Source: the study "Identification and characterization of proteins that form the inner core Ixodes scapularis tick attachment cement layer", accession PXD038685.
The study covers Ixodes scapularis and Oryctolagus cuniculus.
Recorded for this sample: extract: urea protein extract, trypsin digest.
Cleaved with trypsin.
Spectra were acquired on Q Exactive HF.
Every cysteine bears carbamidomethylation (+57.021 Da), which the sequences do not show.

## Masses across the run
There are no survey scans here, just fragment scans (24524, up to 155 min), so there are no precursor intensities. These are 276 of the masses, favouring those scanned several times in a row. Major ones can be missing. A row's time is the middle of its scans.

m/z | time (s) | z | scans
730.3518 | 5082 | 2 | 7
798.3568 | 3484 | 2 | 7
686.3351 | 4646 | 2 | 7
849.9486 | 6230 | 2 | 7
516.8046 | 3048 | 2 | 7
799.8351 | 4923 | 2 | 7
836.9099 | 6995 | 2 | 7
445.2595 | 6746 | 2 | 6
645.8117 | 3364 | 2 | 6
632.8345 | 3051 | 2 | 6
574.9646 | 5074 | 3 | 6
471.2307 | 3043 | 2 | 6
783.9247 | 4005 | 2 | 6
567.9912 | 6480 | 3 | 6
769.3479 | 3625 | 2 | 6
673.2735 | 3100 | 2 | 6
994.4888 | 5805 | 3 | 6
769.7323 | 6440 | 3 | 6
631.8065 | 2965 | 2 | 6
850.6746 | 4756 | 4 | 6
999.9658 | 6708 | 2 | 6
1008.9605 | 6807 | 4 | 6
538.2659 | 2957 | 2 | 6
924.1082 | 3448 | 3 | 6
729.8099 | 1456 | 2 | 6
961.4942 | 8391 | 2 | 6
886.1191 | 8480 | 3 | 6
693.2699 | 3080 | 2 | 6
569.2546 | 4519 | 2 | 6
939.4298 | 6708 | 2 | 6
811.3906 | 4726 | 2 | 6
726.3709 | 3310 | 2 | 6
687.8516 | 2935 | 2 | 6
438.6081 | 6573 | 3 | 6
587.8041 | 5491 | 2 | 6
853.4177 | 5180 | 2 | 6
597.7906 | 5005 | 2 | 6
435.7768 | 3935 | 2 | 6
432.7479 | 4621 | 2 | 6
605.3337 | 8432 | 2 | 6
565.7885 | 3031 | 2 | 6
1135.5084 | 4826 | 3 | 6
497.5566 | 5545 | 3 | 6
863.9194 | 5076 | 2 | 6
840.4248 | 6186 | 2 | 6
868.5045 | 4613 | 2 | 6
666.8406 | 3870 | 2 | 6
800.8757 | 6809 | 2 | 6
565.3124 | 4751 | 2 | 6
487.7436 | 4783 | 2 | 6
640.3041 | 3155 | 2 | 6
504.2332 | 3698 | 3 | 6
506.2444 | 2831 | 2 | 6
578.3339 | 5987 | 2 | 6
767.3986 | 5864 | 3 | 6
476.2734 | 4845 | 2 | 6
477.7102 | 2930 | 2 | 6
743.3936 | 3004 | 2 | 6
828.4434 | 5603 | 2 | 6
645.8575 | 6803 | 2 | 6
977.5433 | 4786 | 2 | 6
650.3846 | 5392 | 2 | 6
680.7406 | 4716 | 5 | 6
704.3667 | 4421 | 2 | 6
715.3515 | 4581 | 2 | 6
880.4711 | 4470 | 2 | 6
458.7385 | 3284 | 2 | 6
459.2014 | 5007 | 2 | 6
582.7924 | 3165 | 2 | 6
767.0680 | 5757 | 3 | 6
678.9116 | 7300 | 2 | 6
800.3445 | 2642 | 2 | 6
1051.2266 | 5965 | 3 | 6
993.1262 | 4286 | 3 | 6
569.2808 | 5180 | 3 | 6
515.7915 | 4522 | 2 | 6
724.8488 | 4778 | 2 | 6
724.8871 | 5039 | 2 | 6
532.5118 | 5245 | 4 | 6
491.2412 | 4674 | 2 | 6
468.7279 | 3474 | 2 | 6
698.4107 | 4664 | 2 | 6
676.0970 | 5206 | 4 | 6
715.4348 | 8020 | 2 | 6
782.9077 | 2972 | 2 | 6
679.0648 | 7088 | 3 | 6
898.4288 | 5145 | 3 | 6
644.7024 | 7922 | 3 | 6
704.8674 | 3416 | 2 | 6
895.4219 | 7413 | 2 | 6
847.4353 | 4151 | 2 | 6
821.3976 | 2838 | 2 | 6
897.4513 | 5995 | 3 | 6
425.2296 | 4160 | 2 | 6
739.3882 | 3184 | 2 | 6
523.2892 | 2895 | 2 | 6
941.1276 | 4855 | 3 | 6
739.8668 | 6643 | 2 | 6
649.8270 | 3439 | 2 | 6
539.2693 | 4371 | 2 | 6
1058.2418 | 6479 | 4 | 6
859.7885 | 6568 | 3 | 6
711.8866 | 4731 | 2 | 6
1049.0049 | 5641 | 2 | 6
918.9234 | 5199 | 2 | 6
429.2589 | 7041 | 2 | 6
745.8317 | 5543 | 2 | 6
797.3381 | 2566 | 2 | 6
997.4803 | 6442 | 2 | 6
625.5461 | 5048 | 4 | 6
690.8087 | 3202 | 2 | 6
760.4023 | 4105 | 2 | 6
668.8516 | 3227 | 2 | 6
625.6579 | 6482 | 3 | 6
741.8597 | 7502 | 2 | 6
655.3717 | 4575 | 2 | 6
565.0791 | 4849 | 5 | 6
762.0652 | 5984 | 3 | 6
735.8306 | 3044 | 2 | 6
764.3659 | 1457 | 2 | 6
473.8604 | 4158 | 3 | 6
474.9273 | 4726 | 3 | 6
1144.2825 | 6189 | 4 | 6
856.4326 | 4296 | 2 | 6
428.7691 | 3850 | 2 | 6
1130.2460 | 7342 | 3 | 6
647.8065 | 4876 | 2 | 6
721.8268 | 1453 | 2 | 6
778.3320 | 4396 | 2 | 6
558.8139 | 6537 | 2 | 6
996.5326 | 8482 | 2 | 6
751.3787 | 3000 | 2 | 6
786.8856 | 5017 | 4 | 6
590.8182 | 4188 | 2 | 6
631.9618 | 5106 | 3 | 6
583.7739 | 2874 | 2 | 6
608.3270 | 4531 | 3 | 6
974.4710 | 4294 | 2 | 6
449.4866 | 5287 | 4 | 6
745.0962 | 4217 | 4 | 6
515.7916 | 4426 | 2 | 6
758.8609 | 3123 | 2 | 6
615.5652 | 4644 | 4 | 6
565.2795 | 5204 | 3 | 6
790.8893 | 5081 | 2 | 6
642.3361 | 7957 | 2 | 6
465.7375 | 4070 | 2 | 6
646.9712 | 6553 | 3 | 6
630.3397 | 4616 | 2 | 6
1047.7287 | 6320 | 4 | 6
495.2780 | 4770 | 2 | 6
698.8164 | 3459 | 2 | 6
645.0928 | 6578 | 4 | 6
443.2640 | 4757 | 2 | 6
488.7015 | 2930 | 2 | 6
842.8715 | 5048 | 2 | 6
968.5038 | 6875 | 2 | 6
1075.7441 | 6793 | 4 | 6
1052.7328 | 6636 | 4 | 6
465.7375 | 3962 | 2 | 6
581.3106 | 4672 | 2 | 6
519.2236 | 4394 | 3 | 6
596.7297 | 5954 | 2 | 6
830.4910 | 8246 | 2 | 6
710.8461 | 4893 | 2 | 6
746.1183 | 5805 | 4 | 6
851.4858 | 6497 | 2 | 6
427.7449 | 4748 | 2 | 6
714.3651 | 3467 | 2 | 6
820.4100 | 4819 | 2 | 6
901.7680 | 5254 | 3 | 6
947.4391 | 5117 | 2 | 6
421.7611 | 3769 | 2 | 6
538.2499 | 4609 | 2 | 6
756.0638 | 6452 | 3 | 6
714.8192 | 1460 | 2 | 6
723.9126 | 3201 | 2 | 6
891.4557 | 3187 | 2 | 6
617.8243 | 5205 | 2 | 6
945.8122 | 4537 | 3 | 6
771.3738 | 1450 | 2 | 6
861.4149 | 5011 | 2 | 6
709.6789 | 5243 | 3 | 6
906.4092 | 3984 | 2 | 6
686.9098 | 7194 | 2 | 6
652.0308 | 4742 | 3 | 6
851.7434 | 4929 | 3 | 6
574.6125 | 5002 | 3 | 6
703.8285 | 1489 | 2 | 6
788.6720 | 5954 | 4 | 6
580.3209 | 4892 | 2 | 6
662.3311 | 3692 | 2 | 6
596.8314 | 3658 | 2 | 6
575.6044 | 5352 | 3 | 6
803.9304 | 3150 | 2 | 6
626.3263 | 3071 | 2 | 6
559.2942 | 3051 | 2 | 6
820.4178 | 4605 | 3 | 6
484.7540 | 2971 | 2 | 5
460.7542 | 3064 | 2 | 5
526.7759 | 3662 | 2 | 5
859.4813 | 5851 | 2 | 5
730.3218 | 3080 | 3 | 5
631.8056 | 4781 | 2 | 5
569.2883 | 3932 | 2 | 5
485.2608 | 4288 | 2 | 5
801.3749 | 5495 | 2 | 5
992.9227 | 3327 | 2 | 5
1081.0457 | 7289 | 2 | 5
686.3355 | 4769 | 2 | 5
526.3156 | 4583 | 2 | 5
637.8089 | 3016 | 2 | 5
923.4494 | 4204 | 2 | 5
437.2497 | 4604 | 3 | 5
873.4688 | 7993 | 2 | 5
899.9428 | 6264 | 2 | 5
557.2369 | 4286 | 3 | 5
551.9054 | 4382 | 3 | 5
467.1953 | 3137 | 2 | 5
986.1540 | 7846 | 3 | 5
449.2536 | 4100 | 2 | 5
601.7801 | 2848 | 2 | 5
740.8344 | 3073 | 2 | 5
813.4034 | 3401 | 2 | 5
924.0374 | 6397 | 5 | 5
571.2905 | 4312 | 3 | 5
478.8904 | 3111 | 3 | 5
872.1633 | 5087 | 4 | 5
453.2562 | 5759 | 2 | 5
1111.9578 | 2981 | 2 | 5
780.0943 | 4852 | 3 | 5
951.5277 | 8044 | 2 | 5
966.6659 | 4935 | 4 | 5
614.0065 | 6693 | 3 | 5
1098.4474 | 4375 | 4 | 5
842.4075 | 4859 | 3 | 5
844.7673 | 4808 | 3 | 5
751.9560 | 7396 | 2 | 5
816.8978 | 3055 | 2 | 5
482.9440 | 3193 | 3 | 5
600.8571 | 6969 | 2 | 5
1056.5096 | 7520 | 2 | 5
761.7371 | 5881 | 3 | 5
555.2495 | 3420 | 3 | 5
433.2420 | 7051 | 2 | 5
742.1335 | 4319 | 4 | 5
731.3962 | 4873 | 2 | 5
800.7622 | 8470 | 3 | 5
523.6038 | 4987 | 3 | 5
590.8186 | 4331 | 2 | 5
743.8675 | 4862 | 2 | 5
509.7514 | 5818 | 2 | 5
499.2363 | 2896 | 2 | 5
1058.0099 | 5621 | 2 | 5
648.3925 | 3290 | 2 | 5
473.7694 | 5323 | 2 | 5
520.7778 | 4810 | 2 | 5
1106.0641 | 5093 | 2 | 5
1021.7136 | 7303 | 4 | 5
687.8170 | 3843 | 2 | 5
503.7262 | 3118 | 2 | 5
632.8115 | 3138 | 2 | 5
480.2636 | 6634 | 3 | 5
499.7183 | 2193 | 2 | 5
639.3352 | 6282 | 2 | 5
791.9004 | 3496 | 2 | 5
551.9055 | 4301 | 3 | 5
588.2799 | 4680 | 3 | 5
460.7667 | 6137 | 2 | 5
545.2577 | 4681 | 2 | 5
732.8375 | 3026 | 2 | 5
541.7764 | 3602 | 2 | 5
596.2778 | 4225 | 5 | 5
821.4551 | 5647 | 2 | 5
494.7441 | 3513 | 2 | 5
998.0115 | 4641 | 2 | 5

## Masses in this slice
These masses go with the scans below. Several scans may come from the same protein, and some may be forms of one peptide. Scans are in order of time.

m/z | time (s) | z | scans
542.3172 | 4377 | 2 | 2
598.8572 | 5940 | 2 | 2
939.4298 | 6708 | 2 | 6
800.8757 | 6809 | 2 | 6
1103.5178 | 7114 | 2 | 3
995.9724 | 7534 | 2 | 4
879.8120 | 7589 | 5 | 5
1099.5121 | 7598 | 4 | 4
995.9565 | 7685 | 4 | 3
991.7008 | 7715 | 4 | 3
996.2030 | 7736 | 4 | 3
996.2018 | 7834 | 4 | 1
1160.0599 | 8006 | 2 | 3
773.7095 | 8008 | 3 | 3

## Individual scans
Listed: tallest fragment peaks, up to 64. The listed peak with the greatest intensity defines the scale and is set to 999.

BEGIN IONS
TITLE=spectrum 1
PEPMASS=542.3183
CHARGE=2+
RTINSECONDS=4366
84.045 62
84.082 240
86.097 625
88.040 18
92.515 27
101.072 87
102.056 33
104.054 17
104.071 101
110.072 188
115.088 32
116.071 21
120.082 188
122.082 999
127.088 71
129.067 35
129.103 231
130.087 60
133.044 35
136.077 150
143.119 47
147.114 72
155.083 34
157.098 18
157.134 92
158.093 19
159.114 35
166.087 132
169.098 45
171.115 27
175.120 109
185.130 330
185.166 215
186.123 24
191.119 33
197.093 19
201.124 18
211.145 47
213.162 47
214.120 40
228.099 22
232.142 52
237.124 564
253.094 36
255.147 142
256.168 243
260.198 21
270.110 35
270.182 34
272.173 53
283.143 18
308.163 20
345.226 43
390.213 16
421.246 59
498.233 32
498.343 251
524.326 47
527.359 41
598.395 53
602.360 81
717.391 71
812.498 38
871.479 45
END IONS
Leading candidate: LVGPDGSILGR
Conf.: good
Fragment matches: y1 175.120 | y2 232.142 | y3 345.226 | y6 602.360 | y7 717.391 | y9 871.479 | b2 213.162 | b3 270.182 | y1-NH3 158.093 | a2 185.166 | GPD internal 270.110 | immonium L/I 86.097 | immonium D 88.040

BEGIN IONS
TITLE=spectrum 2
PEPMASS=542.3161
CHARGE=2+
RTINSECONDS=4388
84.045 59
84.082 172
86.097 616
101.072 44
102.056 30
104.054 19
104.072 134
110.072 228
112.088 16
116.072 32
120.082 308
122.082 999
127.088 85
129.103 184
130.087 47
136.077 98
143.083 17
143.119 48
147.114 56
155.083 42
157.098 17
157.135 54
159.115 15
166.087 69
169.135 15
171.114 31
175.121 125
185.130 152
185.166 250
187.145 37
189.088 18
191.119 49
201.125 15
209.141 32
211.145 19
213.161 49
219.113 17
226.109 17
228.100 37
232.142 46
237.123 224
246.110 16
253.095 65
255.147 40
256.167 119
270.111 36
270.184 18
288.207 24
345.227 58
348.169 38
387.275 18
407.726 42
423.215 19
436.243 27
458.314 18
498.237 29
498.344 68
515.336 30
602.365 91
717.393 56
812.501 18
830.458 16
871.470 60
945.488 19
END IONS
The same precursor as scan 1 and at about the same time. Shared peaks include that scan's b2, b3, y1, y2, y3, y6, y7 and y9.
Leading candidate: LVGPDGSILGR
Conf.: firm
Fragment matches: y1 175.121 | y2 232.142 | y3 345.227 | y4 458.314 | y6 602.365 | y7 717.393 | y8++ 407.726 | y9 871.470 | y9++ 436.243 | b2 213.161 | b3 270.184 | a2 185.166 | GPD internal 270.111 | immonium L/I 86.097 | immonium R-NH3 112.088

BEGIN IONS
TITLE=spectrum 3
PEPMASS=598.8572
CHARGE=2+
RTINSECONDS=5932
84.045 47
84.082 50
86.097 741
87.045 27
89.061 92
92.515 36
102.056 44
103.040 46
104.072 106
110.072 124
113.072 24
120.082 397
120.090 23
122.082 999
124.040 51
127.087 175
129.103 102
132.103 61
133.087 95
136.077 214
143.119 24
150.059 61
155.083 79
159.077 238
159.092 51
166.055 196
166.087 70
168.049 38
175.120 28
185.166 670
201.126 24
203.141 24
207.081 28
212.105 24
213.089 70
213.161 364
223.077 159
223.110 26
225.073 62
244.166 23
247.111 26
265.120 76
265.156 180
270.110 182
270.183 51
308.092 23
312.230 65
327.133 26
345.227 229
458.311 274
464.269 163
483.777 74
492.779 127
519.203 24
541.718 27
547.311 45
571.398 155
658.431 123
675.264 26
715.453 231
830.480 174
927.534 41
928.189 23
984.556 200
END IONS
Compared with scan 1, this peptide measures about 113.08 Da heavier. Shared peaks include that scan's b2 and b3. Shifted by that mass: scan 1's y2 to 345.227 (y3 here), y3 to 458.311 (y4 here), y6 to 715.453 (y7 here), y7 to 830.480 (y8 here), y9 to 984.556 (y10 here).
Leading candidate: LVGPDGSILGRL
Conf.: firm
Fragment matches: y1 132.103 | y3 345.227 | y4 458.311 | y5 571.398 | y6 658.431 | y7 715.453 | y8 830.480 | y9 927.534 | y9++ 464.269 | y10 984.556 | y10++ 492.779 | b2 213.161 | b3 270.183 | y10-H2O++ 483.777 | a2 185.166 | GP-CO internal 127.087 | GP internal 155.083 | SI internal 201.126 | PD internal 213.089 | GPD internal 270.110 | GPDG internal 327.133 | immonium L/I 86.097

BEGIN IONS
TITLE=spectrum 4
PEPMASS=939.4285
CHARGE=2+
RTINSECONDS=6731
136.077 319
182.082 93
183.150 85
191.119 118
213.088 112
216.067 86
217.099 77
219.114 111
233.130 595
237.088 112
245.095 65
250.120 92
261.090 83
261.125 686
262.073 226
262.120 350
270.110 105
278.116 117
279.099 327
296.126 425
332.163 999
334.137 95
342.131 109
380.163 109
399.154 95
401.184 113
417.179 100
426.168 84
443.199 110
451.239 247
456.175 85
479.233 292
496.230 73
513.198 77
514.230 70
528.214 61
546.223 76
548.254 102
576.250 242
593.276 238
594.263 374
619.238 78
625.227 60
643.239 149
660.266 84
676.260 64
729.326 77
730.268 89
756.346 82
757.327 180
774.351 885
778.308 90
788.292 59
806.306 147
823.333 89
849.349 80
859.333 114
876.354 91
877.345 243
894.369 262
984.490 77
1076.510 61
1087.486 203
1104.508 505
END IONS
Leading candidate: FGPDENYAPIPYAFNY
Conf.: firm
Fragment matches: y1 182.082 | y2 296.126 | y3 443.199 | y4 514.230 | y6 774.351 | y8 984.490 | b4 417.179 | b5 546.223 | b6 660.266 | b7 823.333 | b8 894.369 | b10 1104.508 | y2-H2O 278.116 | y2-NH3 279.099 | y3-NH3 426.168 | y6-NH3 757.327 | b5-H2O 528.214 | b6-NH3 643.239 | b7-NH3 806.306 | b8-H2O 876.354 | b8-NH3 877.345 | b10-NH3 1087.486 | a10 1076.510 | GPD internal 270.110 | YAP internal 332.163 | PDE internal 342.131 | GPDE internal 399.154 | PDEN internal 456.175 | PYAF internal 479.233 | PYAFN internal 593.276 | PDENY internal 619.238 | immonium Y 136.077

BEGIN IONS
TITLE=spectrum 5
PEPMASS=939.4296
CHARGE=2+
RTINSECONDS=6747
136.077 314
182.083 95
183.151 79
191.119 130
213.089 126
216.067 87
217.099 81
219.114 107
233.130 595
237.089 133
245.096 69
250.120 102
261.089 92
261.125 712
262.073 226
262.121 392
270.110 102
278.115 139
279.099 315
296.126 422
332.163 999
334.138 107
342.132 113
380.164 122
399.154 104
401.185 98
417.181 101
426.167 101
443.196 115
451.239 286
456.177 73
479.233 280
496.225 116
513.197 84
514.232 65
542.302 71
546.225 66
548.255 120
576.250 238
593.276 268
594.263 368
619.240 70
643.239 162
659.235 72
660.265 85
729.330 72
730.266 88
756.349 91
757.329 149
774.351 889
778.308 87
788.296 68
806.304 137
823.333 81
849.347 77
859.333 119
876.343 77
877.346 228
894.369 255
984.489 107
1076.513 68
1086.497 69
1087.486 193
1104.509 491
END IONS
Same precursor as scan 4 and at about the same time. Recurring here: that scan's b8, b10, y1, y2, y3, y4, y6 and y8.
Leading candidate: FGPDENYAPIPYAFNY
Conf.: firm
Fragment matches: y1 182.083 | y2 296.126 | y3 443.196 | y4 514.232 | y6 774.351 | y8 984.489 | b4 417.181 | b5 546.225 | b6 660.265 | b7 823.333 | b8 894.369 | b10 1104.509 | y2-H2O 278.115 | y2-NH3 279.099 | y3-NH3 426.167 | y4-H2O 496.225 | y6-NH3 757.329 | b6-NH3 643.239 | b7-NH3 806.304 | b8-NH3 877.346 | b10-H2O 1086.497 | b10-NH3 1087.486 | a10 1076.513 | GPD internal 270.110 | YAP internal 332.163 | PDE internal 342.132 | GPDE internal 399.154 | PDEN internal 456.177 | PYAF internal 479.233 | PIPYA internal 542.302 | PYAFN internal 593.276 | PDENY internal 619.240 | immonium Y 136.077

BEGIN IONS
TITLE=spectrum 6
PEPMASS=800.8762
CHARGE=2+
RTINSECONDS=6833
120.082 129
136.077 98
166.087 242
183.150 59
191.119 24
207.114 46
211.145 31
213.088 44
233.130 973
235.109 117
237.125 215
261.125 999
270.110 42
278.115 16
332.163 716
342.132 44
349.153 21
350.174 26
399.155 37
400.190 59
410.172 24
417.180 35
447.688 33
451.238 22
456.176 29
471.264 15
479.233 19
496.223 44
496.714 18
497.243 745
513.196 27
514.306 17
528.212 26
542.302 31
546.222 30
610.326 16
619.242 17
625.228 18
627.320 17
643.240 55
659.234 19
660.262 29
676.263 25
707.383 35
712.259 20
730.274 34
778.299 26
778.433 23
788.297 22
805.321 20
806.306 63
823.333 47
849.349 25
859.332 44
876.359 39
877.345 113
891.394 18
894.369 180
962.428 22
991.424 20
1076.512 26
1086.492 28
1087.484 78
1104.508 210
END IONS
Compared with scan 4, the neutral mass is about 277.10 Da lighter. Recurring here: scan 4's b4, b5, b6, b7, b8 and b10. Shifted by that mass: that scan's y4 to 237.125 (y2 here), y6 to 497.243 (y4 here), y8 to 707.383 (y6 here).
Leading candidate: FGPDENYAPIPYAF
Conf.: firm
Fragment matches: y1 166.087 | y2 237.125 | y3 400.190 | y4 497.243 | y5 610.326 | y6 707.383 | b4 417.180 | b5 546.222 | b6 660.262 | b7 823.333 | b8 894.369 | b9 991.424 | b10 1104.508 | y4-H2O 479.233 | b5-H2O 528.212 | b6-NH3 643.240 | b7-H2O 805.321 | b7-NH3 806.306 | b8-H2O 876.359 | b8-NH3 877.345 | b10-H2O 1086.492 | b10-NH3 1087.484 | a10 1076.512 | GPD internal 270.110 | YAP internal 332.163 | PDE internal 342.132 | NYA internal 349.153 | GPDE internal 399.155 | PDEN internal 456.176 | PIPY internal 471.264 | PIPYA internal 542.302 | PDENY internal 619.242 | immonium F 120.082 | immonium Y 136.077

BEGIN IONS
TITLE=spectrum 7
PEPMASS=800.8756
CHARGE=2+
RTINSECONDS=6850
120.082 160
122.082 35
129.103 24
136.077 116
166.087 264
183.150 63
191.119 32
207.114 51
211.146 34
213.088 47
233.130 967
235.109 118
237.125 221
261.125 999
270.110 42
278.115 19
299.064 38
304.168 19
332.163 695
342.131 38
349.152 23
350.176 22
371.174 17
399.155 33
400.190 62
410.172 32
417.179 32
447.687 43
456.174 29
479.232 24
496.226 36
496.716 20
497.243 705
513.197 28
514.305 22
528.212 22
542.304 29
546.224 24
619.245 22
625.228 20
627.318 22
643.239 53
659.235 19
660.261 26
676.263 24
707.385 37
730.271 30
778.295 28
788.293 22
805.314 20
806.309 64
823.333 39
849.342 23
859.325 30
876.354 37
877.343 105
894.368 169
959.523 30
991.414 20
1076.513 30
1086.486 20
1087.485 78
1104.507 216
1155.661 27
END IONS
The same precursor as scan 6 and at about the same time. Recurring here: that scan's b8, b9, b10, y1, y2, y3, y4 and y6.
Leading candidate: FGPDENYAPIPYAF
Conf.: firm
Fragment matches: y1 166.087 | y2 237.125 | y3 400.190 | y4 497.243 | y6 707.385 | b4 417.179 | b5 546.224 | b6 660.261 | b7 823.333 | b8 894.368 | b9 991.414 | b10 1104.507 | y4-H2O 479.232 | b5-H2O 528.212 | b6-NH3 643.239 | b7-H2O 805.314 | b7-NH3 806.309 | b8-H2O 876.354 | b8-NH3 877.343 | b10-NH3 1087.485 | a10 1076.513 | GPD internal 270.110 | YAP internal 332.163 | PDE internal 342.131 | NYA internal 349.152 | GPDE internal 399.155 | PDEN internal 456.174 | PIPYA internal 542.304 | immonium F 120.082 | immonium Y 136.077

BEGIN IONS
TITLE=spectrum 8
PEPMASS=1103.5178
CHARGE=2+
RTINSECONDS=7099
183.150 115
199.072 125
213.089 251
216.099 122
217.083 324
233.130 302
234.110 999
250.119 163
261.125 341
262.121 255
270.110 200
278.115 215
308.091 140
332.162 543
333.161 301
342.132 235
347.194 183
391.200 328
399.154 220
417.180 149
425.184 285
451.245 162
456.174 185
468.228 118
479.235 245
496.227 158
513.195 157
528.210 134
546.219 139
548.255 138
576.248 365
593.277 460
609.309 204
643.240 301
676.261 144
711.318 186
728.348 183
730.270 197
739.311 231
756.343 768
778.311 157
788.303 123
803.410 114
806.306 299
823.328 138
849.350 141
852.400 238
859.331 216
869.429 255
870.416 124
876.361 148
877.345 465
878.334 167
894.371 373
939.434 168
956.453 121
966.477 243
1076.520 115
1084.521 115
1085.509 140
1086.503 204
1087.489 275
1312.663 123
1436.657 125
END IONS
Relative to scan 5, the neutral mass is about 328.18 Da heavier. Shared peaks include that scan's b4, b5, b7 and b8. Shifted by that mass: that scan's y8 to 1312.663 (y11 here).
Leading candidate: FGPDENYAPIPYAFNYLSQ
Conf.: good
Fragment matches: y2 234.110 | y3 347.194 | y11 1312.663 | b4 417.180 | b5 546.219 | b7 823.328 | b8 894.371 | y2-H2O 216.099 | y2-NH3 217.083 | y9-H2O 1084.521 | y9-NH3 1085.509 | b5-H2O 528.210 | b6-NH3 643.240 | b7-NH3 806.306 | b8-H2O 876.361 | b8-NH3 877.345 | b10-H2O 1086.503 | b10-NH3 1087.489 | GPD internal 270.110 | YAP internal 332.162 | PDE internal 342.132 | NYL internal 391.200 | GPDE internal 399.154 | FNY internal 425.184 | PDEN internal 456.174 | PYAFN internal 593.277 | PYAFNY internal 756.343

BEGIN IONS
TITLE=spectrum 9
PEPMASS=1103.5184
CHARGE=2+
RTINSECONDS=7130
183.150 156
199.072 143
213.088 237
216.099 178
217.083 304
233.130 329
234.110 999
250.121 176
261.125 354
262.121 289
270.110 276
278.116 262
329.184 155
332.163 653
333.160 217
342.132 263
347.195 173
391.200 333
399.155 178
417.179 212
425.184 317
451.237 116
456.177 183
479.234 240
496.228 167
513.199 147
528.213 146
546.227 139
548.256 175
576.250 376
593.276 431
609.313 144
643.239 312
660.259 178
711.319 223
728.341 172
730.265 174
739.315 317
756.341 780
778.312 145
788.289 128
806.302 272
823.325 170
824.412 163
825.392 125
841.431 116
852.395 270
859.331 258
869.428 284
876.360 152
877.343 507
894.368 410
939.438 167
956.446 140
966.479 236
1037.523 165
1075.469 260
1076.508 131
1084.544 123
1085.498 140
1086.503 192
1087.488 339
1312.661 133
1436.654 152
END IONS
Same precursor as scan 8. Recurring here: that scan's b4, b5, b7, b8, y2, y3 and y11.
Leading candidate: FGPDENYAPIPYAFNYLSQ
Conf.: good
Fragment matches: y2 234.110 | y3 347.195 | y11 1312.661 | b4 417.179 | b5 546.227 | b6 660.259 | b7 823.325 | b8 894.368 | y2-H2O 216.099 | y2-NH3 217.083 | y3-H2O 329.184 | y7-NH3 825.392 | y9-NH3 1085.498 | b5-H2O 528.213 | b6-NH3 643.239 | b7-NH3 806.302 | b8-H2O 876.360 | b8-NH3 877.343 | b10-H2O 1086.503 | b10-NH3 1087.488 | GPD internal 270.110 | YAP internal 332.163 | AFN internal 333.160 | PDE internal 342.132 | NYL internal 391.200 | GPDE internal 399.155 | FNY internal 425.184 | PDEN internal 456.177 | PYAF internal 479.234 | PYAFN internal 593.276 | PYAFNY internal 756.341

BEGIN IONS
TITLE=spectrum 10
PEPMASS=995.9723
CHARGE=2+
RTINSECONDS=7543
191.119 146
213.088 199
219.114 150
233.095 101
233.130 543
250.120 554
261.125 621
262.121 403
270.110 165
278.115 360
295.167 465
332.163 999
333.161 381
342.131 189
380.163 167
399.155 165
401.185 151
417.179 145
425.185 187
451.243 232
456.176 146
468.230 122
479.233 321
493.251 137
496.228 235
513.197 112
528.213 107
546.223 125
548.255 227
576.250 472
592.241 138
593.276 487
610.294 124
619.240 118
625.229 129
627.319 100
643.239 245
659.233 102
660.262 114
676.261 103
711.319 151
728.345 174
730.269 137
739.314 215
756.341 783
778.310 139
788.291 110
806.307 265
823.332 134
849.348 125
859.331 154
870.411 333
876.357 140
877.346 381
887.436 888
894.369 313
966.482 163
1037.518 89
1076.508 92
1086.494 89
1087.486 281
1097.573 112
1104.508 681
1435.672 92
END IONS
Against scan 5, the neutral mass is about 113.09 Da heavier. The peaks in common include that scan's b4, b5, b6, b7, b8 and b10. Moved by the same mass: that scan's y1 to 295.167 (y2 here), y4 to 627.319 (y5 here), y6 to 887.436 (y7 here), y8 to 1097.573 (y9 here).
Leading candidate: FGPDENYAPIPYAFNYL
Conf.: firm
Fragment matches: y2 295.167 | y5 627.319 | y7 887.436 | y9 1097.573 | b4 417.179 | b5 546.223 | b6 660.262 | b7 823.332 | b8 894.369 | b10 1104.508 | b13 1435.672 | y5-NH3 610.294 | y7-NH3 870.411 | b5-H2O 528.213 | b6-NH3 643.239 | b7-NH3 806.307 | b8-H2O 876.357 | b8-NH3 877.346 | b10-H2O 1086.494 | b10-NH3 1087.486 | a10 1076.508 | GPD internal 270.110 | YAP internal 332.163 | AFN internal 333.161 | PDE internal 342.131 | GPDE internal 399.155 | FNY internal 425.185 | PDEN internal 456.176 | PYAF internal 479.233 | PYAFN internal 593.276 | PDENY internal 619.240 | PYAFNY internal 756.341

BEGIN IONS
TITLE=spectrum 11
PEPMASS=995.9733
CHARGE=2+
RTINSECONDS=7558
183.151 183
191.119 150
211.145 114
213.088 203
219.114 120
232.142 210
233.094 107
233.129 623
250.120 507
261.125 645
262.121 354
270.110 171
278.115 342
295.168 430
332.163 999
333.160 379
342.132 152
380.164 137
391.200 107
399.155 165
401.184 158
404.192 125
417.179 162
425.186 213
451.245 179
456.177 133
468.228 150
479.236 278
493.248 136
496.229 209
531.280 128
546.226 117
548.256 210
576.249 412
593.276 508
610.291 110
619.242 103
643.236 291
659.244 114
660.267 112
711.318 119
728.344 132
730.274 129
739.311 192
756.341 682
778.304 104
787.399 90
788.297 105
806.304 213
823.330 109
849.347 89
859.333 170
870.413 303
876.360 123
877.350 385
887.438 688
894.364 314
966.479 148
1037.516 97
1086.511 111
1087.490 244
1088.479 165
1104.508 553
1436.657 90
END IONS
Same precursor as scan 10 and at about the same time. The peaks in common include that scan's b4, b5, b6, b7, b8, b10, y2 and y7.
Leading candidate: FGPDENYAPIPYAFNYL
Conf.: good
Fragment matches: y2 295.168 | y7 887.438 | b4 417.179 | b5 546.226 | b6 660.267 | b7 823.330 | b8 894.364 | b10 1104.508 | y3-H2O 391.200 | y5-NH3 610.291 | y7-NH3 870.413 | b6-NH3 643.236 | b7-NH3 806.304 | b8-H2O 876.360 | b8-NH3 877.350 | b10-H2O 1086.511 | b10-NH3 1087.490 | GPD internal 270.110 | YAP internal 332.163 | AFN internal 333.160 | PDE internal 342.132 | GPDE internal 399.155 | FNY internal 425.186 | PDEN internal 456.177 | PYAF internal 479.236 | PYAFN internal 593.276 | PDENY internal 619.242 | PYAFNY internal 756.341

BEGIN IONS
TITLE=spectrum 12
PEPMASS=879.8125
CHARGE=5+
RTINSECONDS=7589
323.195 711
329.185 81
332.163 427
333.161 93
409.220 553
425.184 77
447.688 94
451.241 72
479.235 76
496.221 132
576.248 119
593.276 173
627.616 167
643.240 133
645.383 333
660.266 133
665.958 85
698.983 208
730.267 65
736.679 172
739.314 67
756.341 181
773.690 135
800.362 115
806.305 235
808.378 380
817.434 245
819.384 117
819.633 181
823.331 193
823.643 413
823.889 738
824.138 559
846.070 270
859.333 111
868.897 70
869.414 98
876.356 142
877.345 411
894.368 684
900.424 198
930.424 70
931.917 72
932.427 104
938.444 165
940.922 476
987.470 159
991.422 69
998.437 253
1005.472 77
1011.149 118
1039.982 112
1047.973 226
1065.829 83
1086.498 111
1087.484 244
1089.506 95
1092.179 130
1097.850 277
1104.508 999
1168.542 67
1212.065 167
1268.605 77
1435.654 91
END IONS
Against scan 9, the neutral mass is about 2189.00 Da heavier. The peaks in common include scan 9's b6, b7 and b8.
Leading candidate: FGPDENYAPIPYAFNYLSQLVDGSHSHEEQGDGN(deam)GRVTGR
Conf.: firm
Fragment matches: y6 645.383 | y6++ 323.195 | y8 817.434 | y8++ 409.220 | y15++ 800.362 | y16++ 868.897 | y18++ 940.922 | y18+++ 627.616 | y19++ 998.437 | y19+++ 665.958 | y20++ 1047.973 | y20+++ 698.983 | y21+++ 736.679 | y22++ 1168.542 | y23++ 1212.065 | y23+++ 808.378 | y24++ 1268.605 | y24+++ 846.070 | y25+++ 900.424 | y26+++ 938.444 | y27+++ 987.470 | y28+++ 1011.149 | y30+++ 1097.850 | b6 660.266 | b7 823.331 | b8 894.368 | b9 991.422 | b10 1104.508 | b13 1435.654 | y18-H2O++ 931.917 | b6-NH3 643.240 | b7-NH3 806.305 | b8-H2O 876.356 | b8-NH3 877.345 | b10-H2O 1086.498 | b10-NH3 1087.484 | LSQ internal 329.185 | YAP internal 332.163 | FNY internal 425.184 | PYAF internal 479.235 | YAFN internal 496.221 | PYAFN internal 593.276 | PYAFNY internal 756.341 | y18-H2O++ isotope 932.427

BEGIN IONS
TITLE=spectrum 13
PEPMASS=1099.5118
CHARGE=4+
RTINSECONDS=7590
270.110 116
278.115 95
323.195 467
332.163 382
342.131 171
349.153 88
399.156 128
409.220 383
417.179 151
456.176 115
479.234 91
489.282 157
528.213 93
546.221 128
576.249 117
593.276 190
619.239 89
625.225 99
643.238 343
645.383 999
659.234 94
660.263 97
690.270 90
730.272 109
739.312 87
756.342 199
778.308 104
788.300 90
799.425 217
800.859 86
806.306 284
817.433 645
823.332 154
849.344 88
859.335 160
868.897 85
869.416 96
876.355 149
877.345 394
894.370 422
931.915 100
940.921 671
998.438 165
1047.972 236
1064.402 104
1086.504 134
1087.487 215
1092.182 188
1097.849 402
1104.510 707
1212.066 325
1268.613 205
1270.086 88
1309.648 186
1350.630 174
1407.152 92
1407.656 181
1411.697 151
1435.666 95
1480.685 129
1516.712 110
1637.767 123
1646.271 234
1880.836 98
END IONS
Same neutral mass as scan 12, in a different charge state and at about the same time. Shared peaks include scan 12's y8++, y16++, y18++, y19++, y20++, y23++, y24++ and y30+++.
Leading candidate: FGPDENYAPIPYAFNYLSQLVDGSHSHEEQGDGN(deam)GRVTGR
Conf.: good
Fragment matches: y6 645.383 | y6++ 323.195 | y8 817.433 | y8++ 409.220 | y16++ 868.897 | y18 1880.836 | y18++ 940.921 | y19++ 998.438 | y20++ 1047.972 | y23++ 1212.066 | y24++ 1268.613 | y26++ 1407.152 | y27++ 1480.685 | y30++ 1646.271 | y30+++ 1097.849 | b4 417.179 | b5 546.221 | b6 660.263 | b7 823.332 | b8 894.370 | b10 1104.510 | b13 1435.666 | b39+++ 1407.656 | y8-H2O 799.425 | y18-H2O++ 931.915 | y30-NH3++ 1637.767 | b5-H2O 528.213 | b6-NH3 643.238 | b7-NH3 806.306 | b8-H2O 876.355 | b8-NH3 877.345 | b10-H2O 1086.504 | b10-NH3 1087.487 | GPD internal 270.110 | NY internal 278.115 | YAP internal 332.163 | PDE internal 342.131 | NYA internal 349.153 | GPDE internal 399.156 | PDEN internal 456.176 | PYAF internal 479.234 | PYAFN internal 593.276 | PDENY internal 619.239 | PYAFNY internal 756.342

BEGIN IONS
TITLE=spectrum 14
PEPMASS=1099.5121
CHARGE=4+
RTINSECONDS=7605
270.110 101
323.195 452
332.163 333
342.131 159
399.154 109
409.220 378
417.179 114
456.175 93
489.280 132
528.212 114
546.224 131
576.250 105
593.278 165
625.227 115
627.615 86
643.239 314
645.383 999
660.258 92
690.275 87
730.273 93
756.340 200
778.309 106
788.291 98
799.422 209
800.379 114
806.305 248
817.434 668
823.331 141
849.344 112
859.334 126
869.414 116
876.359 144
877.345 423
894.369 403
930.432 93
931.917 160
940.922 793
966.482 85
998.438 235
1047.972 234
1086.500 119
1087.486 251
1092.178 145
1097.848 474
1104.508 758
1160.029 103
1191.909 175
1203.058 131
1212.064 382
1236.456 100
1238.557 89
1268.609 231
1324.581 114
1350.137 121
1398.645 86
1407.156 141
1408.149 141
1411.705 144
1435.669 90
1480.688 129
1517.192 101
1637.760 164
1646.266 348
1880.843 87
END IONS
The same precursor as scan 13 and at about the same time. The peaks in common include that scan's y19++, y20++, y23++, y24++, y26++, y27++, y30++ and y30+++.
Leading candidate: FGPDENYAPIPYAFNYLSQLVDGSHSHEEQGDGN(deam)GRVTGR
Conf.: good
Fragment matches: y6 645.383 | y6++ 323.195 | y8 817.434 | y8++ 409.220 | y18 1880.843 | y18++ 940.922 | y18+++ 627.615 | y19++ 998.438 | y20++ 1047.972 | y23++ 1212.064 | y24++ 1268.609 | y25++ 1350.137 | y26++ 1407.156 | y27++ 1480.688 | y30++ 1646.266 | y30+++ 1097.848 | b4 417.179 | b5 546.224 | b7 823.331 | b8 894.369 | b10 1104.508 | b13 1435.669 | b25++ 1398.645 | y8-H2O 799.422 | y18-H2O++ 931.917 | y22-NH3++ 1160.029 | y23-H2O++ 1203.058 | y30-NH3++ 1637.760 | b5-H2O 528.212 | b6-NH3 643.239 | b7-NH3 806.305 | b8-H2O 876.359 | b8-NH3 877.345 | b10-H2O 1086.500 | b10-NH3 1087.486 | GPD internal 270.110 | YAP internal 332.163 | PDE internal 342.131 | GPDE internal 399.154 | PDEN internal 456.175 | PYAFN internal 593.278 | PDENYA internal 690.275 | PYAFNY internal 756.340

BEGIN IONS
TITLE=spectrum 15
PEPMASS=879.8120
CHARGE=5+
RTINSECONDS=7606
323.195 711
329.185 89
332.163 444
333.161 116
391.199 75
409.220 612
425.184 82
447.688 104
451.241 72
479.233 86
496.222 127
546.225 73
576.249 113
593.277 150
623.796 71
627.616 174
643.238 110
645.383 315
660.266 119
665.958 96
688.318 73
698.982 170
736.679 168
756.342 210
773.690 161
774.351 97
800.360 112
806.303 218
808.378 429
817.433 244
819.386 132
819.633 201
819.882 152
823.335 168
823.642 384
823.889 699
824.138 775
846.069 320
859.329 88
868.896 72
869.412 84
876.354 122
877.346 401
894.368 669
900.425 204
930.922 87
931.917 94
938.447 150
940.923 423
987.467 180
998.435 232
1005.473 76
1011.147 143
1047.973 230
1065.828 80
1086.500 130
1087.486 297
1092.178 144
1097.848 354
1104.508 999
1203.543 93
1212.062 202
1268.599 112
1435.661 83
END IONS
The same precursor as scan 12 and at about the same time. The peaks in common include that scan's y23+++, y24++, y24+++, y25+++, y26+++, y27+++, y28+++ and y30+++.
Leading candidate: FGPDENYAPIPYAFNYLSQLVDGSHSHEEQGDGN(deam)GRVTGR
Conf.: firm
Fragment matches: y6 645.383 | y6++ 323.195 | y8 817.433 | y8++ 409.220 | y12++ 623.796 | y13++ 688.318 | y15++ 800.360 | y16++ 868.896 | y18++ 940.923 | y18+++ 627.616 | y19++ 998.435 | y19+++ 665.958 | y20++ 1047.973 | y20+++ 698.982 | y21+++ 736.679 | y23++ 1212.062 | y23+++ 808.378 | y24++ 1268.599 | y24+++ 846.069 | y25+++ 900.425 | y26+++ 938.447 | y27+++ 987.467 | y28+++ 1011.147 | y30+++ 1097.848 | b5 546.225 | b6 660.266 | b7 823.335 | b8 894.368 | b10 1104.508 | b13 1435.661 | y18-H2O++ 931.917 | y23-NH3++ 1203.543 | b6-NH3 643.238 | b7-NH3 806.303 | b8-H2O 876.354 | b8-NH3 877.346 | b10-H2O 1086.500 | b10-NH3 1087.486 | LSQ internal 329.185 | YAP internal 332.163 | AFN internal 333.161 | NYL internal 391.199 | FNY internal 425.184 | PYAF internal 479.233 | YAFN internal 496.222 | PYAFN internal 593.277 | PYAFNY internal 756.342

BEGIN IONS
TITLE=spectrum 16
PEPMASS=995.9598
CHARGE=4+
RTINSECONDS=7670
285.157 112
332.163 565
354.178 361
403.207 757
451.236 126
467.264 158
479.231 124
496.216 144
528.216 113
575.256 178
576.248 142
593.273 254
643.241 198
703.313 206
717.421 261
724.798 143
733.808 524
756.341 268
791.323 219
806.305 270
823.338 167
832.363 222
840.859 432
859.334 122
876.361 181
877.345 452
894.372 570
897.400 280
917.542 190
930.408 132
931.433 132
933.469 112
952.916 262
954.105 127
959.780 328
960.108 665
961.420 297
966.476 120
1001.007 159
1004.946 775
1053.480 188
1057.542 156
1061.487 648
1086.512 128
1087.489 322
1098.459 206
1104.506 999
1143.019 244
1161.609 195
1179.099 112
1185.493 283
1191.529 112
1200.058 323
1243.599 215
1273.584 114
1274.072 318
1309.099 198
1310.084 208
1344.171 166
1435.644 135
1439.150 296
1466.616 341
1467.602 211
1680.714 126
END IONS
Against scan 11, this peptide measures about 1989.88 Da heavier. Recurring here: that scan's b7, b8 and b10.
Leading candidate: FGPDENYAPIPYAFNYLSQLVDGSHSHEEQGDGNGR
Conf.: firm
Fragment matches: y4 403.207 | y6 575.256 | y7 703.313 | y8 832.363 | y10 1098.459 | y11 1185.493 | y14 1466.616 | y14++ 733.808 | y15++ 791.323 | y16 1680.714 | y16++ 840.859 | y17++ 897.400 | y18++ 961.420 | y19++ 1004.946 | y20++ 1061.487 | y21++ 1143.019 | y22++ 1200.058 | y23++ 1273.584 | y24++ 1309.099 | y26++ 1439.150 | y26+++ 959.780 | y29+++ 1053.480 | b7 823.338 | b8 894.372 | b10 1104.506 | b13 1435.644 | y14-H2O++ 724.798 | y18-NH3++ 952.916 | y22-NH3++ 1191.529 | b5-H2O 528.216 | b6-NH3 643.241 | b7-NH3 806.305 | b8-H2O 876.361 | b8-NH3 877.345 | b10-H2O 1086.512 | b10-NH3 1087.489 | YAP internal 332.163 | PYAF internal 479.231 | PYAFN internal 593.273 | PYAFNY internal 756.341 | y26+++ isotope 960.108

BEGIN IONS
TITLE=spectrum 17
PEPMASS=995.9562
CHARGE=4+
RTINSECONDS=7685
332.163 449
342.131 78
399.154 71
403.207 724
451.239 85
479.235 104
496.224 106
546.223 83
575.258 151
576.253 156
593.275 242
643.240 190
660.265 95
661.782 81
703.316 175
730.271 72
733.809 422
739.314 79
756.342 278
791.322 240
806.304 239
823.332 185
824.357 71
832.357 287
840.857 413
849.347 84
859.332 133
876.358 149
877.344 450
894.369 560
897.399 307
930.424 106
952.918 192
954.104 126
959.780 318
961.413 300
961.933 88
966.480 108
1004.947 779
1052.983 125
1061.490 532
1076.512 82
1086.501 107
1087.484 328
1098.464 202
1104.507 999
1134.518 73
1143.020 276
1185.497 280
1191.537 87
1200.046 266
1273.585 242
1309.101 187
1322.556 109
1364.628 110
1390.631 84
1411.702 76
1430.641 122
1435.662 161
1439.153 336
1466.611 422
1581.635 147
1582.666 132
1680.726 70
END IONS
Same precursor as scan 16 and at about the same time. Shared peaks include scan 16's y19++, y20++, y21++, y22++, y23++, y24++, y26++ and y26+++.
Leading candidate: FGPDENYAPIPYAFNYLSQLVDGSHSHEEQGDGNGR
Conf.: firm
Fragment matches: y4 403.207 | y6 575.258 | y7 703.316 | y8 832.357 | y9 961.413 | y10 1098.464 | y11 1185.497 | y12 1322.556 | y12++ 661.782 | y14 1466.611 | y14++ 733.809 | y15 1581.635 | y15++ 791.322 | y16++ 840.857 | y17++ 897.399 | y19++ 1004.947 | y20++ 1061.490 | y21++ 1143.020 | y22++ 1200.046 | y23++ 1273.585 | y24++ 1309.101 | y25++ 1390.631 | y26++ 1439.153 | y26+++ 959.780 | b5 546.223 | b6 660.265 | b7 823.332 | b8 894.369 | b10 1104.507 | b12 1364.628 | b13 1435.662 | y18-NH3++ 952.918 | y20-NH3++ 1052.983 | y21-NH3++ 1134.518 | y22-NH3++ 1191.537 | y26-NH3++ 1430.641 | b6-NH3 643.240 | b7-NH3 806.304 | b8-H2O 876.358 | b8-NH3 877.344 | b10-H2O 1086.501 | b10-NH3 1087.484 | a10 1076.512 | YAP internal 332.163 | PDE internal 342.131 | GPDE internal 399.154 | PYAF internal 479.235 | YAFN internal 496.224 | PYAFN internal 593.275 | PYAFNY internal 756.342

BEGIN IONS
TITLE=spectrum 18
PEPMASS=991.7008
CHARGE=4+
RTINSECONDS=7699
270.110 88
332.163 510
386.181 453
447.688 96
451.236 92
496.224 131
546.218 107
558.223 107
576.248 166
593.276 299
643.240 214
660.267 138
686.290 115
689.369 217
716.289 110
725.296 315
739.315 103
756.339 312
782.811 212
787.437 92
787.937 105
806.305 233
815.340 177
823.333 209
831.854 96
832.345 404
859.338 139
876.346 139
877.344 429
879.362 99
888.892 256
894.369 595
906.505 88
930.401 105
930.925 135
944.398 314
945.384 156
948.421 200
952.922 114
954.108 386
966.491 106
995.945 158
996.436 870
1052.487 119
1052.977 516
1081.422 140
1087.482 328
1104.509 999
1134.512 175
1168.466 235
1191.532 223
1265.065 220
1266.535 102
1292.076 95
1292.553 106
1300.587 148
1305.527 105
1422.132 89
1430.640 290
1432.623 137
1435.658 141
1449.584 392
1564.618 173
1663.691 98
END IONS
Compared with scan 17, the neutral mass is about 17.02 Da lighter. The peaks in common include scan 17's b5, b6, b7, b8, b10 and b13. Shifted by that mass: that scan's y4 to 386.181, y6 to 558.223, y7 to 686.290, y8 to 815.340, y11 to 1168.466.
Leading candidate: FGPDENYAPIPYAFNYLSQLVDGSHSHEEQGDGN(-nh3)GR
Conf.: fair
Fragment matches: y4 386.181 | y6 558.223 | y7 686.290 | y8 815.340 | y11 1168.466 | y12 1305.527 | y14 1449.584 | y14++ 725.296 | y15 1564.618 | y15++ 782.811 | y16 1663.691 | y16++ 832.345 | y17++ 888.892 | y18++ 952.922 | y19++ 996.436 | y20++ 1052.977 | y21++ 1134.512 | y22++ 1191.532 | y23++ 1265.065 | y24++ 1300.587 | y26++ 1430.640 | y26+++ 954.108 | b5 546.218 | b6 660.267 | b7 823.333 | b8 894.369 | b10 1104.509 | b13 1435.658 | y14-H2O++ 716.289 | y18-NH3++ 944.398 | y24-NH3++ 1292.076 | y26-NH3++ 1422.132 | b6-NH3 643.240 | b7-NH3 806.305 | b8-NH3 877.344 | b10-NH3 1087.482 | GPD internal 270.110 | YAP internal 332.163 | YAFN internal 496.224 | PYAFN internal 593.276 | PIPYAF internal 689.369 | PYAFNY internal 756.339

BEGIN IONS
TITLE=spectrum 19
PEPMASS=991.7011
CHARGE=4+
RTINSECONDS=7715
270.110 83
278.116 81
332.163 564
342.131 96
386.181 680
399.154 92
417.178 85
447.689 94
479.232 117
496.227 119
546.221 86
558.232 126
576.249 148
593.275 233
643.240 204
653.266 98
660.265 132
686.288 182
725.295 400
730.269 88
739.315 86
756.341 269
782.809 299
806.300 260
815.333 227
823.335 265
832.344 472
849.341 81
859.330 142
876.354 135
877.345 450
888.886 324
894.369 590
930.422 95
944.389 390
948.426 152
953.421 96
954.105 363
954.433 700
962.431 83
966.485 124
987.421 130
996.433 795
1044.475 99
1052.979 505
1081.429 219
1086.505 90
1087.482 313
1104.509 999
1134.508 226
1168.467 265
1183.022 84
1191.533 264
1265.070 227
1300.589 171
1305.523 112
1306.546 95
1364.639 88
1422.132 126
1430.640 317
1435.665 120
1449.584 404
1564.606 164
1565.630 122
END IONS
Relative to scan 17, this peptide measures about 17.02 Da lighter. Shared peaks include scan 17's b5, b6, b7, b8, b10, b12 and b13. Shifted by that mass: that scan's y4 to 386.181, y6 to 558.232, y7 to 686.288, y8 to 815.333, y9 to 944.389.
Leading candidate: FGPDENYAPIPYAFNYLSQLVDGSHSHEEQGDGN(-nh3)GR
Conf.: fair
Fragment matches: y4 386.181 | y6 558.232 | y7 686.288 | y8 815.333 | y9 944.389 | y10 1081.429 | y11 1168.467 | y12 1305.523 | y12++ 653.266 | y14 1449.584 | y14++ 725.295 | y15 1564.606 | y15++ 782.809 | y16++ 832.344 | y17++ 888.886 | y19++ 996.433 | y20++ 1052.979 | y21++ 1134.508 | y22++ 1191.533 | y23++ 1265.070 | y24++ 1300.589 | y26++ 1430.640 | y26+++ 954.105 | b4 417.178 | b5 546.221 | b6 660.265 | b7 823.335 | b8 894.369 | b10 1104.509 | b12 1364.639 | b13 1435.665 | y19-H2O++ 987.421 | y20-NH3++ 1044.475 | y22-NH3++ 1183.022 | y26-NH3++ 1422.132 | b6-NH3 643.240 | b7-NH3 806.300 | b8-H2O 876.354 | b8-NH3 877.345 | b10-H2O 1086.505 | b10-NH3 1087.482 | GPD internal 270.110 | NY internal 278.116 | YAP internal 332.163 | PDE internal 342.131 | GPDE internal 399.154 | PYAF internal 479.232 | PYAFN internal 593.275 | PYAFNY internal 756.341 | y26+++ isotope 954.433

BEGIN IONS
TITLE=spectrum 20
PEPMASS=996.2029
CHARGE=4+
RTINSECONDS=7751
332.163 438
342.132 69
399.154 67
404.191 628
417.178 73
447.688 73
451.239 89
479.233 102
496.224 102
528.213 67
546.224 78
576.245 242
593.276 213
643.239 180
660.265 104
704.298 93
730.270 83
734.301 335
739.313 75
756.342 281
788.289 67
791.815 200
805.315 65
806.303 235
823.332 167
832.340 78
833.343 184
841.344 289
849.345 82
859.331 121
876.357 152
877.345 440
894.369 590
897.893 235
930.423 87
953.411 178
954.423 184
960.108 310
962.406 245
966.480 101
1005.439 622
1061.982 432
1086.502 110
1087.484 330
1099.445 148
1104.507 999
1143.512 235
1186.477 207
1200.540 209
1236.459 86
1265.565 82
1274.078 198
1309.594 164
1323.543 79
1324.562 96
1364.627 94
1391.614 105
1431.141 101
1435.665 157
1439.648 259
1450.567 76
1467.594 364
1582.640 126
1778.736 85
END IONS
Compared with scan 16, this peptide measures about 0.97 Da heavier. Shared peaks include scan 16's b7, b8, b10 and b13. Moved by the same mass: scan 16's y7 to 704.298, y8 to 833.343, y10 to 1099.445, y11 to 1186.477, y14 to 1467.594.
Leading candidate: FGPDENYAPIPYAFNYLSQLVDGSHSHEEQGDGN(deam)GR
Conf.: good
Fragment matches: y4 404.191 | y6 576.245 | y7 704.298 | y8 833.343 | y10 1099.445 | y11 1186.477 | y12 1323.543 | y14 1467.594 | y14++ 734.301 | y15++ 791.815 | y15+++ 528.213 | y16++ 841.344 | y17++ 897.893 | y19++ 1005.439 | y20++ 1061.982 | y21++ 1143.512 | y22++ 1200.540 | y23++ 1274.078 | y24++ 1309.594 | y26++ 1439.648 | y26+++ 960.108 | b4 417.178 | b5 546.224 | b6 660.265 | b7 823.332 | b8 894.369 | b10 1104.507 | b12 1364.627 | b13 1435.665 | y14-NH3 1450.567 | y16-H2O++ 832.340 | y18-NH3++ 953.411 | y23-NH3++ 1265.565 | y26-NH3++ 1431.141 | b6-NH3 643.239 | b7-H2O 805.315 | b7-NH3 806.303 | b8-H2O 876.357 | b8-NH3 877.345 | b10-H2O 1086.502 | b10-NH3 1087.484 | YAP internal 332.163 | PDE internal 342.132 | GPDE internal 399.154 | PYAF internal 479.233 | YAFN internal 496.224 | PYAFN internal 593.276 | PYAFNY internal 756.342

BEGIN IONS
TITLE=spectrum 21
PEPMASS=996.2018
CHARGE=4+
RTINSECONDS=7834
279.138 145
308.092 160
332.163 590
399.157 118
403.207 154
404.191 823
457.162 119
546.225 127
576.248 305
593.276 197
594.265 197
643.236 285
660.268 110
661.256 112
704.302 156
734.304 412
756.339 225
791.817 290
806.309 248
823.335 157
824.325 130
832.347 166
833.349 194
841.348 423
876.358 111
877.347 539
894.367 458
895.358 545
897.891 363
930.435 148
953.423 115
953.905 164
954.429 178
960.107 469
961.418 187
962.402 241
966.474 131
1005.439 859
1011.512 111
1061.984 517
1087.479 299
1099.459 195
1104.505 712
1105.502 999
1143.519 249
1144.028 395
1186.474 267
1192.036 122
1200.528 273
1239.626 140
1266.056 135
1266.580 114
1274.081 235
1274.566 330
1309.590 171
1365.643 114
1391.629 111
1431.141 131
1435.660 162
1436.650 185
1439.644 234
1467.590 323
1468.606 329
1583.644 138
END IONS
Same precursor as scan 20. Recurring here: that scan's y19++, y20++, y21++, y22++, y23++, y24++, y26++ and y26+++.
Leading candidate: FGPDENYAPIPYAFNYLSQLVDGSHSHEEQGDGN(deam)GR
Conf.: good
Fragment matches: y4 404.191 | y6 576.248 | y7 704.302 | y8 833.349 | y9 962.402 | y10 1099.459 | y11 1186.474 | y14 1467.590 | y14++ 734.304 | y15++ 791.817 | y16++ 841.348 | y17++ 897.891 | y19++ 1005.439 | y20++ 1061.984 | y21++ 1143.519 | y22++ 1200.528 | y23++ 1274.081 | y24++ 1309.590 | y26++ 1439.644 | y26+++ 960.107 | b5 546.225 | b6 660.268 | b7 823.335 | b8 894.367 | b10 1104.505 | b13 1435.660 | y16-H2O++ 832.347 | y18-NH3++ 953.423 | y22-NH3++ 1192.036 | y26-NH3++ 1431.141 | b6-NH3 643.236 | b7-NH3 806.309 | b8-H2O 876.358 | b8-NH3 877.347 | b10-NH3 1087.479 | YAP internal 332.163 | GPDE internal 399.157 | PYAFN internal 593.276 | PYAFNY internal 756.339 | y21++ isotope 1144.028 | y14 isotope 1468.606

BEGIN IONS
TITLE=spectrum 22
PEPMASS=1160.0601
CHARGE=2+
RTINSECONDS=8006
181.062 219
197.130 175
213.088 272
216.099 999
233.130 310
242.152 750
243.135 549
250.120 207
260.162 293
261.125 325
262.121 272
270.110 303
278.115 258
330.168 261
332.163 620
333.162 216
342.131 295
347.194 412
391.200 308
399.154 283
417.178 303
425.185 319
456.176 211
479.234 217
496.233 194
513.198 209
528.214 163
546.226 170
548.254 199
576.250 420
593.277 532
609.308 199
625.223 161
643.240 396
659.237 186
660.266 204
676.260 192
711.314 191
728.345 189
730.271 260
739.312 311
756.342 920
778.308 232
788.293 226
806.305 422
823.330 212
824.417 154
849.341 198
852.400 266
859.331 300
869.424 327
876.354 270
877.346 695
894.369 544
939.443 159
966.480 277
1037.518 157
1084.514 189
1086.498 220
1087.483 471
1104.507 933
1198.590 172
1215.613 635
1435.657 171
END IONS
Relative to scan 9, the neutral mass is about 113.08 Da heavier. The peaks in common include that scan's b4, b5, b6, b7 and b8. Shifted by that mass: scan 9's y2 to 347.194 (y3 here).
Leading candidate: FGPDENYAPIPYAFNYLSQL
Conf.: good
Fragment matches: y2 260.162 | y3 347.194 | y10 1215.613 | b4 417.178 | b5 546.226 | b6 660.266 | b7 823.330 | b8 894.369 | b10 1104.507 | b13 1435.657 | y2-H2O 242.152 | y2-NH3 243.135 | y3-NH3 330.168 | y10-NH3 1198.590 | b5-H2O 528.214 | b6-NH3 643.240 | b7-NH3 806.305 | b8-H2O 876.354 | b8-NH3 877.346 | b10-H2O 1086.498 | b10-NH3 1087.483 | GPD internal 270.110 | YAP internal 332.163 | PDE internal 342.131 | NYL internal 391.200 | GPDE internal 399.154 | FNY internal 425.185 | PDEN internal 456.176 | PYAF internal 479.234 | PYAFN internal 593.277 | PYAFNY internal 756.342

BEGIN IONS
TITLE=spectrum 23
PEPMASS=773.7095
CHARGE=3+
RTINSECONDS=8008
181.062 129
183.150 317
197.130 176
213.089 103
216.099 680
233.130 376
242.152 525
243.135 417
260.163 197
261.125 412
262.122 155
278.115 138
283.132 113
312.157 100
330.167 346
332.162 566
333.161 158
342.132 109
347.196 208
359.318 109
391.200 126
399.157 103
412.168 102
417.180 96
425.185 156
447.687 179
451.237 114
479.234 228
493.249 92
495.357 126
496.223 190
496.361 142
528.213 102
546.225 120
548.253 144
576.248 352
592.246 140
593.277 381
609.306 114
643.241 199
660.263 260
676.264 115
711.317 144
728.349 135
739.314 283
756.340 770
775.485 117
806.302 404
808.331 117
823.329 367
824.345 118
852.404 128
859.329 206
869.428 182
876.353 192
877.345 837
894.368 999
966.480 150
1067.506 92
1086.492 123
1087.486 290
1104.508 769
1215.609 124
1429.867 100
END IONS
The same neutral mass as scan 22, in a different charge state and at about the same time. The peaks in common include scan 22's b5, b6, b7, b8, b10, y2, y3 and y10.
Leading candidate: FGPDENYAPIPYAFNYLSQL
Conf.: good
Fragment matches: y2 260.163 | y3 347.196 | y10 1215.609 | b4 417.180 | b5 546.225 | b6 660.263 | b7 823.329 | b8 894.368 | b10 1104.508 | y2-H2O 242.152 | y2-NH3 243.135 | y3-NH3 330.167 | b5-H2O 528.213 | b6-NH3 643.241 | b7-NH3 806.302 | b8-H2O 876.353 | b8-NH3 877.345 | b10-H2O 1086.492 | b10-NH3 1087.486 | YAP internal 332.162 | PDE internal 342.132 | NYL internal 391.200 | FNY internal 425.185 | PYAF internal 479.234 | YAFN internal 496.223 | PYAFN internal 593.277 | PYAFNY internal 756.340

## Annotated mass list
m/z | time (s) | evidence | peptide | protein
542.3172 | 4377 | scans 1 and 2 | LVGPDGSILGR | Cuticle protein (B7P4Q3)
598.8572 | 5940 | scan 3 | LVGPDGSILGRL | Cuticle protein (B7P4Q3)
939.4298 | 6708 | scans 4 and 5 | FGPDENYAPIPYAFNY | Cuticular protein, putative (B7PPI1)
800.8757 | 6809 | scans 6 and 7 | FGPDENYAPIPYAF | Cuticular protein, putative (B7PPI1)
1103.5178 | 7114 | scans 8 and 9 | FGPDENYAPIPYAFNYLSQ | Cuticular protein, putative (B7PPI1)
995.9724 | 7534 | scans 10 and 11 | FGPDENYAPIPYAFNYL | Cuticular protein, putative (B7PPI1)
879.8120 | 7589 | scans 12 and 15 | FGPDENYAPIPYAFNYLSQLVDGSHSHEEQGDGN(deam)GRVTGR | Cuticular protein, putative (B7PPI1)
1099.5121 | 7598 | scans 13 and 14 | FGPDENYAPIPYAFNYLSQLVDGSHSHEEQGDGN(deam)GRVTGR | Cuticular protein, putative (B7PPI1)
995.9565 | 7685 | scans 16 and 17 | FGPDENYAPIPYAFNYLSQLVDGSHSHEEQGDGNGR | Cuticular protein, putative (B7PPI1)
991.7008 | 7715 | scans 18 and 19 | FGPDENYAPIPYAFNYLSQLVDGSHSHEEQGDGN(-nh3)GR (uncertain) | Cuticular protein, putative (B7PPI1), if the peptide is right
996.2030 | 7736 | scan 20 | FGPDENYAPIPYAFNYLSQLVDGSHSHEEQGDGN(deam)GR | Cuticular protein, putative (B7PPI1)
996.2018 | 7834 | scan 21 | FGPDENYAPIPYAFNYLSQLVDGSHSHEEQGDGN(deam)GR | Cuticular protein, putative (B7PPI1)
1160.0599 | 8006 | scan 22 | FGPDENYAPIPYAFNYLSQL | Cuticular protein, putative (B7PPI1)
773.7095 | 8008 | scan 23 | FGPDENYAPIPYAFNYLSQL | Cuticular protein, putative (B7PPI1)

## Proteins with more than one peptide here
- Scans 1, 2 and 3: 2 peptides of Cuticle protein (IscW_ISCW001652, B7P4Q3). These scans cover residues 147-158 of its 160 residues.
- Scans 4, 5, 6, 7, 8, 9, 10, 11, 12, 13, 14, 15, 16, 17, 20, 21, 22 and 23: 7 peptides of Cuticular protein, putative (IscW_ISCW024407, B7PPI1). These scans cover residues 5-44 of its 117 residues. Scans 18 and 19 may belong here too.